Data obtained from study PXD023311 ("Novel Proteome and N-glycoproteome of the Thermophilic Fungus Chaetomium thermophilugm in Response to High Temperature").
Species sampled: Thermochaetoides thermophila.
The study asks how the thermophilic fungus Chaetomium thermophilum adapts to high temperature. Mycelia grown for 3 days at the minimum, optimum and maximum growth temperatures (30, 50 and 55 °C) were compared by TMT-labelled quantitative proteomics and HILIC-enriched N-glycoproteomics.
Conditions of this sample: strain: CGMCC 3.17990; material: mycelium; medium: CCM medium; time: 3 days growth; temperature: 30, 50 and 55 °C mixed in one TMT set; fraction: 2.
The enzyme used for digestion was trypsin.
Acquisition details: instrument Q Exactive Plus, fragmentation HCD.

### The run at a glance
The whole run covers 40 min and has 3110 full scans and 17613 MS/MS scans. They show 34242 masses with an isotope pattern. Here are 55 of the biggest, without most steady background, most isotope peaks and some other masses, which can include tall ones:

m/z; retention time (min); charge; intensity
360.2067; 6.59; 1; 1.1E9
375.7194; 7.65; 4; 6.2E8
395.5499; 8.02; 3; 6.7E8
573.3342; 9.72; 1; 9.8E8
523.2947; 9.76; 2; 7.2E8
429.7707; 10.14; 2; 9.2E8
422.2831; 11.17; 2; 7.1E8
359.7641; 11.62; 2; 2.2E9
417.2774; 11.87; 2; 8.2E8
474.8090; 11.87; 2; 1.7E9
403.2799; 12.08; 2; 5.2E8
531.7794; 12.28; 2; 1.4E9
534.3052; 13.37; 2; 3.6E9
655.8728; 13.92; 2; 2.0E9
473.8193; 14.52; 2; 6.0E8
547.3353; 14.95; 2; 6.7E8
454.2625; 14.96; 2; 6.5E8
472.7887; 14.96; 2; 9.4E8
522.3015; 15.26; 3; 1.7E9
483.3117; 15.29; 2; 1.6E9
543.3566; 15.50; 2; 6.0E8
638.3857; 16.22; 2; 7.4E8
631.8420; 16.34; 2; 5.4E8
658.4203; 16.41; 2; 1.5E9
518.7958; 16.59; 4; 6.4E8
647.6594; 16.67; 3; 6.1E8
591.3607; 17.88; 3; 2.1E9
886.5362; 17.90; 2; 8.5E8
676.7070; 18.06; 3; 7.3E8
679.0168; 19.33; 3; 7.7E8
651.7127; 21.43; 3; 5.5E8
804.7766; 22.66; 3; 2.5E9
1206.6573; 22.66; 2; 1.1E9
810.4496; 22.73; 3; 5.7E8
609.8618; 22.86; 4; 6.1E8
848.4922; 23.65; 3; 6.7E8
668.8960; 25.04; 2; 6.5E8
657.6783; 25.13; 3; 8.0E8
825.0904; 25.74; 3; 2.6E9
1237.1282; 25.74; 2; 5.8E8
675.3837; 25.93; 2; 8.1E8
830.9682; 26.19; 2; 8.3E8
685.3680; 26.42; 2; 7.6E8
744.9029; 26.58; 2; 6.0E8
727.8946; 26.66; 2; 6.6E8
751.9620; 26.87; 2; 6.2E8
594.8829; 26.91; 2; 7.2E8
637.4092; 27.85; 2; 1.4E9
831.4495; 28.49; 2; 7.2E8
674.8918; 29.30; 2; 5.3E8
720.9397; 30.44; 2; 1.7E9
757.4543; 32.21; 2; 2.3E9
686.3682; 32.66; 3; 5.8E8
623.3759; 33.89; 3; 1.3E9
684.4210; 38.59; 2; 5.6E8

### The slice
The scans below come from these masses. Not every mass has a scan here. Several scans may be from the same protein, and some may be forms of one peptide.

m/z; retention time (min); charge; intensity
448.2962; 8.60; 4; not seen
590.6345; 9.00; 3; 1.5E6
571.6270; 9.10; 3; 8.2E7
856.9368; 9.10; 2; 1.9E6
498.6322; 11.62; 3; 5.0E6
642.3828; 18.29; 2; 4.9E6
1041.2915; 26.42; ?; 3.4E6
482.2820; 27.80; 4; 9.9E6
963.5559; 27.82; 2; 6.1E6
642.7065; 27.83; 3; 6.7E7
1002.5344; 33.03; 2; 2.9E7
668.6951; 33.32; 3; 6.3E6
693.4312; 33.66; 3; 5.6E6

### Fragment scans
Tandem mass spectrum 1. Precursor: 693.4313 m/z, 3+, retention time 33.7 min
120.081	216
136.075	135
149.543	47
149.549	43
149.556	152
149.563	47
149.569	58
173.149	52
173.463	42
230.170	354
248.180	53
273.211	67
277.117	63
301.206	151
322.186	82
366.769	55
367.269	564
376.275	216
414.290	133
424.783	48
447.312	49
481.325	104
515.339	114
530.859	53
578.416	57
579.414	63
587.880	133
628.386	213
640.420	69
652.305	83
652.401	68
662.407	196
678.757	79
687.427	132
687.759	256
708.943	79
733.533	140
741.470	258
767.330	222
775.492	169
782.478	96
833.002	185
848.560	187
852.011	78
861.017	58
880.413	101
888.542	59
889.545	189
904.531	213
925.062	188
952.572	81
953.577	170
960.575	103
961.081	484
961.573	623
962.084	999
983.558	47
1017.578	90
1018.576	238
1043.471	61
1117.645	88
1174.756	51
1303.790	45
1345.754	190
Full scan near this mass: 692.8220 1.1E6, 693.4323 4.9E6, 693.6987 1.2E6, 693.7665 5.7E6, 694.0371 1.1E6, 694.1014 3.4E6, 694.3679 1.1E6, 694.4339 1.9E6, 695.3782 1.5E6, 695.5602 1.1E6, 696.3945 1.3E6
Candidate: (tmt)-ALTFLQ(deam)NVIDK(tmt)K(tmt)
Assignment confidence: high
Next best: none
Source protein: Large ribosomal subunit protein uL22 (CTHT_0067970, G0SGY1, Chaetomium thermophilum)
Peak annotations: y1 = 376.275; y2 = 733.533; y2^2+ = 367.269; y3 = 848.560; y3^2+ = 424.783; y4^2+ = 481.325; y5^2+ = 530.859; y6 = 1174.756; y6^2+ = 587.880; y7 = 1303.790; y7^2+ = 652.401; y8^2+ = 708.943; y9^2+ = 782.478; y10^2+ = 833.002; y11^2+ = 889.545; b1 = 301.206; b2 = 414.290; b3 = 515.339; b4 = 662.407; b5 = 775.492; b6 = 904.531; b7 = 1018.576; b8 = 1117.645; b10 = 1345.754; b11^2+ = 852.011; a1 = 273.211; precursor-18^3+ = 687.427; precursor-17^3+ = 687.759; immonium F = 120.081; cleaved tag = 230.170

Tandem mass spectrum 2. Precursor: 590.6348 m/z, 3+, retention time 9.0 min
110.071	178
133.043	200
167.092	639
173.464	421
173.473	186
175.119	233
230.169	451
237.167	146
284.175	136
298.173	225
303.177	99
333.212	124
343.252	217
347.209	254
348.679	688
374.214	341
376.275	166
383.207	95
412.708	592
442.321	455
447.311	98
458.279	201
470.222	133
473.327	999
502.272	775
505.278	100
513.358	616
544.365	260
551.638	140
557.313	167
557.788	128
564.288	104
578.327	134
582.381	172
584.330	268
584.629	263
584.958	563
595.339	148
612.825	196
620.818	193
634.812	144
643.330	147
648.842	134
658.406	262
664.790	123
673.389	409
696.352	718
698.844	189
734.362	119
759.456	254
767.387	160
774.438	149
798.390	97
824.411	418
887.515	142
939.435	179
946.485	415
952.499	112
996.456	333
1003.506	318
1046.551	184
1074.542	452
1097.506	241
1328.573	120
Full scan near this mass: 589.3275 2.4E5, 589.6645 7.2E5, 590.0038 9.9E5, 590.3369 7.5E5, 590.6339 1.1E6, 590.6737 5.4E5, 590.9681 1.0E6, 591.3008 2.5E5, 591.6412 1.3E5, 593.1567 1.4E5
Candidate: (tmt)-IVAC(cam)TGDGAH(cam)QAQR
Assignment confidence: fairly high
Next best: none
Source protein: Alanine--tRNA ligase (ALA1, G0SF58, Chaetomium thermophilum)
Peak annotations: y1 = 175.119; y2 = 303.177; y3 = 374.214; y4 = 502.272; y5 = 696.352; y5^2+ = 348.679; y6 = 767.387; y7 = 824.411; y7^2+ = 412.708; y8 = 939.435; y8^2+ = 470.222; y9 = 996.456; y10 = 1097.506; y12 = 1328.573; y12^2+ = 664.790; b1 = 343.252; b2 = 442.321; b3 = 513.358; b4 = 673.389; b5 = 774.438; b7 = 946.485; b8 = 1003.506; b9 = 1074.542; b10^2+ = 634.812; b11^2+ = 698.844; b12^2+ = 734.362; b13^2+ = 798.390; a9 = 1046.551; precursor-18^3+ = 584.629; precursor-17^3+ = 584.958; immonium H = 110.071; immonium C(cam) = 133.043; cleaved tag = 230.169

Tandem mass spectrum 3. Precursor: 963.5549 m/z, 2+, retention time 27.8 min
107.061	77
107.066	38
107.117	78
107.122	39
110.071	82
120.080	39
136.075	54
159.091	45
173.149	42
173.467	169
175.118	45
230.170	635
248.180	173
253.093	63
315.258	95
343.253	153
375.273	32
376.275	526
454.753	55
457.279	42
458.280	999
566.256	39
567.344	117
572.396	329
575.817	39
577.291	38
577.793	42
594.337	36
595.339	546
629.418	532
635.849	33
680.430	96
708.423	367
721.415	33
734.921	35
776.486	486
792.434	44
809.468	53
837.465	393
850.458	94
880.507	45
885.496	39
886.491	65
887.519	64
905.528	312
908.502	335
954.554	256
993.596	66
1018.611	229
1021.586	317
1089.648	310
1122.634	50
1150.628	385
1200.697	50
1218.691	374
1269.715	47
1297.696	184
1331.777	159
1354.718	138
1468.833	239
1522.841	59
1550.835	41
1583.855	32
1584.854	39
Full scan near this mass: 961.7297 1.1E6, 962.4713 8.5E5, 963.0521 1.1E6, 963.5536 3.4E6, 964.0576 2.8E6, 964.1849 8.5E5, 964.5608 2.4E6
Candidate: (tmt)-LDHIEALEFGPVK(tmt)
Assignment confidence: high
Next best: none
Source protein: Alanine--tRNA ligase (ALA1, G0SF58, Chaetomium thermophilum)
Peak annotations: y1 = 376.275; y3 = 572.396; y4 = 629.418; y5 = 776.486; y6 = 905.528; y7 = 1018.611; y8 = 1089.648; y9 = 1218.691; y10 = 1331.777; y11 = 1468.833; y11^2+ = 734.921; y12 = 1583.855; y12^2+ = 792.434; b1 = 343.253; b2 = 458.280; b3 = 595.339; b4 = 708.423; b5 = 837.465; b6 = 908.502; b6^2+ = 454.753; b7 = 1021.586; b8 = 1150.628; b8^2+ = 575.817; b9 = 1297.696; b10 = 1354.718; b12 = 1550.835; y6-18 = 887.519; a1 = 315.258; a3 = 567.344; a4 = 680.430; a5 = 809.468; a6 = 880.507; a7 = 993.596; a8 = 1122.634; a12 = 1522.841; precursor-18^2+ = 954.554; internal-DH = 253.093; immonium H = 110.071; immonium F = 120.080; cleaved tag = 230.170; y12 isotope = 1584.854

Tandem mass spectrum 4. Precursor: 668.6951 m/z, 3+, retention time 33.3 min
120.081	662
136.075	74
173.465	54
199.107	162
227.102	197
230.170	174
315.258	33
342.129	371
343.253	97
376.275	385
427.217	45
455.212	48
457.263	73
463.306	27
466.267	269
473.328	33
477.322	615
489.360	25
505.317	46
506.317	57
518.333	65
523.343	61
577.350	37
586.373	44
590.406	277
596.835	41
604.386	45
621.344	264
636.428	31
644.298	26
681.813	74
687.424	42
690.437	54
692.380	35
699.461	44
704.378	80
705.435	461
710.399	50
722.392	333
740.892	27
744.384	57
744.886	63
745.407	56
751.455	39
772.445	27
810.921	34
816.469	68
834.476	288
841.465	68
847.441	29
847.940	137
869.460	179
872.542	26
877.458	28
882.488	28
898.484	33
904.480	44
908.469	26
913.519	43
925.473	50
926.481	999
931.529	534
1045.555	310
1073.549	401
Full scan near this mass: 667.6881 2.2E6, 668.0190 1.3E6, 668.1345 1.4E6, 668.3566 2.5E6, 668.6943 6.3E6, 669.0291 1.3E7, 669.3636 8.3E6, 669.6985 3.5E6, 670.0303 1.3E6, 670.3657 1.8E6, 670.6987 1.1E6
Candidate: (tmt)-LYDTFGFPEDLTK(tmt)
Assignment confidence: high
Next best: none
Source protein: Alanine--tRNA ligase (ALA1, G0SF58, Chaetomium thermophilum)
Peak annotations: y1 = 376.275; y2 = 477.322; y3 = 590.406; y4 = 705.435; y5 = 834.476; y6 = 931.529; y6^2+ = 466.267; b1 = 343.253; b2 = 506.317; b3 = 621.344; b4 = 722.392; b5 = 869.460; b6 = 926.481; b7 = 1073.549; y4-18 = 687.424; y5-18 = 816.469; y6-18 = 913.519; y6-18^2+ = 457.263; b4-18 = 704.378; b6-18 = 908.469; a1 = 315.258; a5 = 841.465; a6 = 898.484; a7 = 1045.555; internal-PE-28 = 199.107; internal-PE = 227.102; internal-PED = 342.129; internal-PEDL = 455.212; immonium F = 120.081; immonium Y = 136.075; cleaved tag = 230.170

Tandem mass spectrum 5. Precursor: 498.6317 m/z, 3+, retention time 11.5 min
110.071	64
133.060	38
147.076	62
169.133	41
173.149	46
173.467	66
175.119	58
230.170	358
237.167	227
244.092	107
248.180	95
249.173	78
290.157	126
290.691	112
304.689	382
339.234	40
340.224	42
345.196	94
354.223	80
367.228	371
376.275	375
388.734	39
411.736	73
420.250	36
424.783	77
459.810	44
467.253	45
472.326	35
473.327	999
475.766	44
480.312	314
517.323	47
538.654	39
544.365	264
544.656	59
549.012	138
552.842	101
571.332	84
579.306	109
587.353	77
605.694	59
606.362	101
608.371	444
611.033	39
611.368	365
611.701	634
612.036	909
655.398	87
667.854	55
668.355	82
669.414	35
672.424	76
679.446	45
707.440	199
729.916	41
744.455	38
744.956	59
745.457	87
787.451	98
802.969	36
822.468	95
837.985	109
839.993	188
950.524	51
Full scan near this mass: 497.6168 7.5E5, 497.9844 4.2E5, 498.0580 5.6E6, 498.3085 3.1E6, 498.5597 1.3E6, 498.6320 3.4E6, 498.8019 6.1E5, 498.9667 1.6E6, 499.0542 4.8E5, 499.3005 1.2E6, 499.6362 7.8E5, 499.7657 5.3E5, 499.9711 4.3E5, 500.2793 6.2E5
Candidate: (tmt)-HIQVN(deam)QAPK(tmt)
Assignment confidence: high
Next best: none
Source protein: Large ribosomal subunit protein uL22 (CTHT_0067970, G0SGY1, Chaetomium thermophilum)
Peak annotations: y1 = 376.275; y2 = 473.327; y2^2+ = 237.167; y3 = 544.365; y4 = 672.424; y5 = 787.451; b1 = 367.228; b2 = 480.312; b3 = 608.371; b3^2+ = 304.689; b4 = 707.440; b4^2+ = 354.223; b5 = 822.468; b5^2+ = 411.736; b6 = 950.524; b6^2+ = 475.766; y4-17 = 655.398; b6-17^2+ = 467.253; a1 = 339.234; a4 = 679.446; internal-N(deam)Q = 244.092; immonium H = 110.071; cleaved tag = 230.170

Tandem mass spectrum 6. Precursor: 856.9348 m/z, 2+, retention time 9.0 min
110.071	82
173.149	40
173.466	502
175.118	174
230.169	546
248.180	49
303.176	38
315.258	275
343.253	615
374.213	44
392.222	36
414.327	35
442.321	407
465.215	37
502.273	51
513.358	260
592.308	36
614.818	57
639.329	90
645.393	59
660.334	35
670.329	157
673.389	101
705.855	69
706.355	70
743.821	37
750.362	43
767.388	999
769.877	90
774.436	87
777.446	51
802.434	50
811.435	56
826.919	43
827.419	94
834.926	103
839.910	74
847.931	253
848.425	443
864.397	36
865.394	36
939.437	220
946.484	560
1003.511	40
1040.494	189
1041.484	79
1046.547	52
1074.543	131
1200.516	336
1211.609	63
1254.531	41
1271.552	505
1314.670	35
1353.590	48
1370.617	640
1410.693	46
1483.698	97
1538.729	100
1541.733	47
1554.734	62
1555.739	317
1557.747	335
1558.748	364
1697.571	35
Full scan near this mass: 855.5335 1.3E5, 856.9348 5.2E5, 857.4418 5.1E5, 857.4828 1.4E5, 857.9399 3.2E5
Compared with scan 2, the neutral mass is about 57.03 Da lighter. The peaks in common include that scan's b5, b7, b8, b9, y1, y2, y3 and y4. Shifted by that mass, divided by the ion's charge: that scan's b11^2+ to 670.329, b12^2+ to 705.855, b13^2+ to 769.877, y5 to 639.329, y7 to 767.388.
Candidate: (tmt)-IVAC(cam)TGDGAHQAQR
Assignment confidence: high
Next best: none
Source protein: Alanine--tRNA ligase (ALA1, G0SF58, Chaetomium thermophilum)
Peak annotations: y1 = 175.118; y2 = 303.176; y3 = 374.213; y4 = 502.273; y5 = 639.329; y7 = 767.388; y9 = 939.437; y11 = 1200.516; y12 = 1271.552; y13 = 1370.617; b1 = 343.253; b2 = 442.321; b3 = 513.358; b4 = 673.389; b5 = 774.436; b7 = 946.484; b8 = 1003.511; b9 = 1074.543; b10 = 1211.609; b11^2+ = 670.329; b12 = 1410.693; b12^2+ = 705.855; b13^2+ = 769.877; y7-17 = 750.362; y8-18 = 864.397; y8-17 = 865.394; y12-17 = 1254.531; y13-17 = 1353.590; a1 = 315.258; a2 = 414.327; a4 = 645.393; a9 = 1046.547; precursor-18^2+ = 847.931; precursor-17^2+ = 848.425; internal-HQAQ = 465.215; immonium H = 110.071; cleaved tag = 230.169; b12^2+ isotope = 706.355

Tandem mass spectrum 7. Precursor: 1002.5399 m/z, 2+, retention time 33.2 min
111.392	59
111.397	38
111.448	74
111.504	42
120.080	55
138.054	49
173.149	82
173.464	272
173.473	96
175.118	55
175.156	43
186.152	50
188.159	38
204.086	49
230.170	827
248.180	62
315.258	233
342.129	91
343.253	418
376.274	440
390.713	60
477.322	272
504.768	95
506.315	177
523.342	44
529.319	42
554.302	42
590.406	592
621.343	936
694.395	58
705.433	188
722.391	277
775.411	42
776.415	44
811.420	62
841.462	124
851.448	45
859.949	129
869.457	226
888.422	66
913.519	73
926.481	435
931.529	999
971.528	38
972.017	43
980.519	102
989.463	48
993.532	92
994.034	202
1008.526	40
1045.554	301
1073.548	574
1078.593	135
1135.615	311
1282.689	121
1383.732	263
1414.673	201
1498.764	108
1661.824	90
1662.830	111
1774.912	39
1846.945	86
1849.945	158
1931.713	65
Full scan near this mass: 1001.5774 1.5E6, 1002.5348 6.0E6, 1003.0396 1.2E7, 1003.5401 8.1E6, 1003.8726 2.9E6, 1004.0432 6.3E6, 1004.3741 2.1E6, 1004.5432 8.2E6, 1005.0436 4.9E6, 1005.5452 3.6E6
The same neutral mass as scan 4, in a different charge state and at about the same time. The peaks in common include that scan's b5, b6, b7, y1, y2, y3, y4 and y6.
Candidate: (tmt)-LYDTFGFPEDLTK(tmt)
Assignment confidence: high
Next best: none
Source protein: Alanine--tRNA ligase (ALA1, G0SF58, Chaetomium thermophilum)
Peak annotations: y1 = 376.274; y2 = 477.322; y3 = 590.406; y4 = 705.433; y6 = 931.529; y7 = 1078.593; y8 = 1135.615; y9 = 1282.689; y10 = 1383.732; y11 = 1498.764; y12 = 1661.824; b1 = 343.253; b2 = 506.315; b3 = 621.343; b4 = 722.391; b5 = 869.457; b6 = 926.481; b7 = 1073.548; b10 = 1414.673; y6-18 = 913.519; b5-18 = 851.448; a1 = 315.258; a4 = 694.395; a5 = 841.462; a7 = 1045.554; precursor-18^2+ = 993.532; precursor-17^2+ = 994.034; internal-PED = 342.129; immonium F = 120.080; cleaved tag = 230.170; y12 isotope = 1662.830

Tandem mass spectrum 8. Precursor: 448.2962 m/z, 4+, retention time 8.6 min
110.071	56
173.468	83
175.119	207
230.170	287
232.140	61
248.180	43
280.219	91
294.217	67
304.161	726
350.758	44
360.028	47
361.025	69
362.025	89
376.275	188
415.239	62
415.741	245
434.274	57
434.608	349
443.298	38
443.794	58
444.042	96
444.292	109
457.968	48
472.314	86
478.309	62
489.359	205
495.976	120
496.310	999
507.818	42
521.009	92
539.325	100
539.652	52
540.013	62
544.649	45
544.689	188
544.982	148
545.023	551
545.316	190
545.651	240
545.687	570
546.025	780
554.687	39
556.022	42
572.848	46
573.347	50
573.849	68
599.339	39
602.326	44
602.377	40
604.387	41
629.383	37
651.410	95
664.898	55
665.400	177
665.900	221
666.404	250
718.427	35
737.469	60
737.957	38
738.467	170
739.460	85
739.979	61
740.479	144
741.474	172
Candidate: (tmt)-K(tmt)K(tmt)QNDIK(tmt)
Assignment confidence: fairly high
Next best: none
Source protein: Alanine--tRNA ligase (ALA1, G0SF58, Chaetomium thermophilum)
Peak annotations: y1 = 376.275; y2 = 489.359; y3 = 604.387; y4 = 718.427; y6^2+ = 602.377; b1^2+ = 294.217; b5^2+ = 651.410; b5^3+ = 434.608; precursor-18^4+ = 443.794; precursor-17^4+ = 444.042; cleaved tag = 230.170; precursor-17^4+ isotope = 444.292

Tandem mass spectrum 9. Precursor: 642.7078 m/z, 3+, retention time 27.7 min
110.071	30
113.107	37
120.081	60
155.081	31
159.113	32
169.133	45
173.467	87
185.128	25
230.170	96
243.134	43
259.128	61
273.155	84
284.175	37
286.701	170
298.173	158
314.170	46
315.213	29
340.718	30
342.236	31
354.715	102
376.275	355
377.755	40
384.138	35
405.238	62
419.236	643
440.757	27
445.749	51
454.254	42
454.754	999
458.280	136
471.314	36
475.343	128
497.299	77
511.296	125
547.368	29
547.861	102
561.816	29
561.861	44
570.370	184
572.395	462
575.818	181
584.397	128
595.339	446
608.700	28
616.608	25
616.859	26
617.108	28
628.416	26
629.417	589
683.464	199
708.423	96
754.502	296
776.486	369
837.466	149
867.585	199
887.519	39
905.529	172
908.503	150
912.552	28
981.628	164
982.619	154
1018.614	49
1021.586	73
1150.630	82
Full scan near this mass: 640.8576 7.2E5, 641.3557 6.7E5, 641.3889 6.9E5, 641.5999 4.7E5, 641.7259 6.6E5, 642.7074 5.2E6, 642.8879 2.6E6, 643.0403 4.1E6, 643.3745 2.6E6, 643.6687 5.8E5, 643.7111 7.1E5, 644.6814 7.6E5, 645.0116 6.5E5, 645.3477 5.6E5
Same neutral mass as scan 3, at another charge and at about the same time. The peaks in common include scan 3's b8, b8^2+, y1, y3, y4, y5, y6 and y7.
Candidate: (tmt)-LDHIEALEFGPVK(tmt)
Assignment confidence: high
Next best: none
Source protein: Alanine--tRNA ligase (ALA1, G0SF58, Chaetomium thermophilum)
Peak annotations: y1 = 376.275; y2 = 475.343; y3 = 572.395; y3^2+ = 286.701; y4 = 629.417; y4^2+ = 315.213; y5 = 776.486; y6 = 905.529; y7 = 1018.614; b2 = 458.280; b3 = 595.339; b3^2+ = 298.173; b4 = 708.423; b4^2+ = 354.715; b5 = 837.466; b5^2+ = 419.236; b6 = 908.503; b6^2+ = 454.754; b7 = 1021.586; b7^2+ = 511.296; b8 = 1150.630; b8^2+ = 575.818; y6-18 = 887.519; b6-18^2+ = 445.749; internal-GP = 155.081; internal-AL = 185.128; internal-IE = 243.134; internal-IEA = 314.170; immonium H = 110.071; immonium F = 120.081; cleaved tag = 230.170

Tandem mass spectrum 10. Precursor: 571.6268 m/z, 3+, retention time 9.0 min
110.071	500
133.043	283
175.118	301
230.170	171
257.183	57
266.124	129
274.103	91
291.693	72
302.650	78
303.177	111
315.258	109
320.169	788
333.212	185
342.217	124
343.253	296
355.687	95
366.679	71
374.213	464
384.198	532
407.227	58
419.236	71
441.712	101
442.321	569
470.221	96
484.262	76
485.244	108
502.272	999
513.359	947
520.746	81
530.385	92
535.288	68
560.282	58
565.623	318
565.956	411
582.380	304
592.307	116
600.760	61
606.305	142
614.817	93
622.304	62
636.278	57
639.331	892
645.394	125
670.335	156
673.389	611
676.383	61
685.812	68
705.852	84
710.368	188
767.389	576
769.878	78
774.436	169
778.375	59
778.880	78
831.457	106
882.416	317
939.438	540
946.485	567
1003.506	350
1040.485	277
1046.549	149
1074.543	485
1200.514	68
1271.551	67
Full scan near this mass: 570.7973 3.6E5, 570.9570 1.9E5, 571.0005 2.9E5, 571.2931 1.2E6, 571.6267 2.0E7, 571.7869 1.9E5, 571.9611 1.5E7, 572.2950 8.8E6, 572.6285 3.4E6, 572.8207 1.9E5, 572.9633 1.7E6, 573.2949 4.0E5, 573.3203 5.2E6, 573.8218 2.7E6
The same neutral mass as scan 6, at another charge and at about the same time. Shared peaks include scan 6's y2, y3, y4, y5, y7, y9, y11 and y12.
Candidate: (tmt)-IVAC(cam)TGDGAHQAQR
Assignment confidence: high
Next best: none
Source protein: Alanine--tRNA ligase (ALA1, G0SF58, Chaetomium thermophilum)
Peak annotations: y1 = 175.118; y2 = 303.177; y3 = 374.213; y4 = 502.272; y5 = 639.331; y5^2+ = 320.169; y6 = 710.368; y6^2+ = 355.687; y7 = 767.389; y7^2+ = 384.198; y8 = 882.416; y8^2+ = 441.712; y9 = 939.438; y9^2+ = 470.221; y10 = 1040.485; y10^2+ = 520.746; y11 = 1200.514; y11^2+ = 600.760; y12 = 1271.551; y12^2+ = 636.278; y13^2+ = 685.812; b1 = 343.253; b2 = 442.321; b3 = 513.359; b4 = 673.389; b5 = 774.436; b6 = 831.457; b7 = 946.485; b8 = 1003.506; b9 = 1074.543; b10^2+ = 606.305; b11^2+ = 670.335; b12^2+ = 705.852; b13^2+ = 769.878; y4-18 = 484.262; y4-17 = 485.244; y5-17 = 622.304; a1 = 315.258; a4 = 645.394; a9 = 1046.549; precursor-18^3+ = 565.623; precursor-17^3+ = 565.956; internal-HQ = 266.124; internal-TGD = 274.103; immonium H = 110.071; immonium C(cam) = 133.043; cleaved tag = 230.170

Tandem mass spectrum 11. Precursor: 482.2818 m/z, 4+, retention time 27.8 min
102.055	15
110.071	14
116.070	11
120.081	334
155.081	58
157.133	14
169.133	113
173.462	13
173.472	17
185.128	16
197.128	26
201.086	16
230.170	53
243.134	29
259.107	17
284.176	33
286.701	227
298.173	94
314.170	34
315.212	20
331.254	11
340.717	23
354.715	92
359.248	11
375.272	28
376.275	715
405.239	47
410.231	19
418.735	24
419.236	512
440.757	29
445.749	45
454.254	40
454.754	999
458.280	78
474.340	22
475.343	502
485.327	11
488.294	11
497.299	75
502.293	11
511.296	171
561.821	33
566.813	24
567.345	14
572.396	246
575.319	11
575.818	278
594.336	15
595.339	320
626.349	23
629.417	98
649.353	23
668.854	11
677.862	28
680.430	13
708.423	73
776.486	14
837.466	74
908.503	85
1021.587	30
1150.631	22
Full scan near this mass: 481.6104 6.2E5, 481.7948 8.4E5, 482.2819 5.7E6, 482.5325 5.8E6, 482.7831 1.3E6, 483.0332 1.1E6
Same neutral mass as scan 3, at another charge and at about the same time. Recurring here: that scan's b6^2+, b7, b8, b8^2+, y1, y3, y4 and y5.
Candidate: (tmt)-LDHIEALEFGPVK(tmt)
Assignment confidence: high
Next best: none
Source protein: Alanine--tRNA ligase (ALA1, G0SF58, Chaetomium thermophilum)
Peak annotations: y1 = 376.275; y2 = 475.343; y3 = 572.396; y3^2+ = 286.701; y4 = 629.417; y4^2+ = 315.212; y5 = 776.486; b2 = 458.280; b3 = 595.339; b3^2+ = 298.173; b4 = 708.423; b4^2+ = 354.715; b5 = 837.466; b5^2+ = 419.236; b6 = 908.503; b6^2+ = 454.754; b7 = 1021.587; b7^2+ = 511.296; b8 = 1150.631; b8^2+ = 575.818; b9^2+ = 649.353; b10^2+ = 677.862; y1-17 = 359.248; b5-18^2+ = 410.231; b6-18^2+ = 445.749; b7-18^2+ = 502.293; b8-18^2+ = 566.813; b10-18^2+ = 668.854; a3 = 567.345; a4 = 680.430; internal-GP = 155.081; internal-AL-28 = 157.133; internal-PV-28 = 169.133; internal-AL = 185.128; internal-PV = 197.128; internal-EA = 201.086; internal-IE = 243.134; internal-IEA = 314.170; immonium E = 102.055; immonium H = 110.071; immonium F = 120.081; cleaved tag = 230.170

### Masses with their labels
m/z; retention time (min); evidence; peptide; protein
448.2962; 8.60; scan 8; (tmt)-K(tmt)K(tmt)QNDIK(tmt); ALA1
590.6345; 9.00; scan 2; (tmt)-IVAC(cam)TGDGAH(cam)QAQR; ALA1
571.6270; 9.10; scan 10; (tmt)-IVAC(cam)TGDGAHQAQR; ALA1
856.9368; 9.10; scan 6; (tmt)-IVAC(cam)TGDGAHQAQR; ALA1
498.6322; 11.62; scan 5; (tmt)-HIQVN(deam)QAPK(tmt); Large ribosomal subunit protein uL22 (G0SGY1)
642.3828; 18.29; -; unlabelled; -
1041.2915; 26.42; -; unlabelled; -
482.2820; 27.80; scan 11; (tmt)-LDHIEALEFGPVK(tmt); ALA1
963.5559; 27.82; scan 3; (tmt)-LDHIEALEFGPVK(tmt); ALA1
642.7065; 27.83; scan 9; (tmt)-LDHIEALEFGPVK(tmt); ALA1
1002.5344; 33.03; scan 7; (tmt)-LYDTFGFPEDLTK(tmt); ALA1
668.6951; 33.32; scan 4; (tmt)-LYDTFGFPEDLTK(tmt); ALA1
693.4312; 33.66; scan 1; (tmt)-ALTFLQ(deam)NVIDK(tmt)K(tmt); Large ribosomal subunit protein uL22 (G0SGY1)

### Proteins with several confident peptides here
- Scans 1 and 5: 2 peptides of Large ribosomal subunit protein uL22 (CTHT_0067970, G0SGY1, Chaetomium thermophilum). These scans cover residues 44-55 and 116-124 of its 187 residues.
- Scans 2, 3, 4, 6, 7, 8, 9, 10 and 11: 4 peptides of Alanine--tRNA ligase (ALA1, G0SF58, Chaetomium thermophilum). These scans cover residues 514-520, 564-576, 893-906 and 915-927 of its 1105 residues.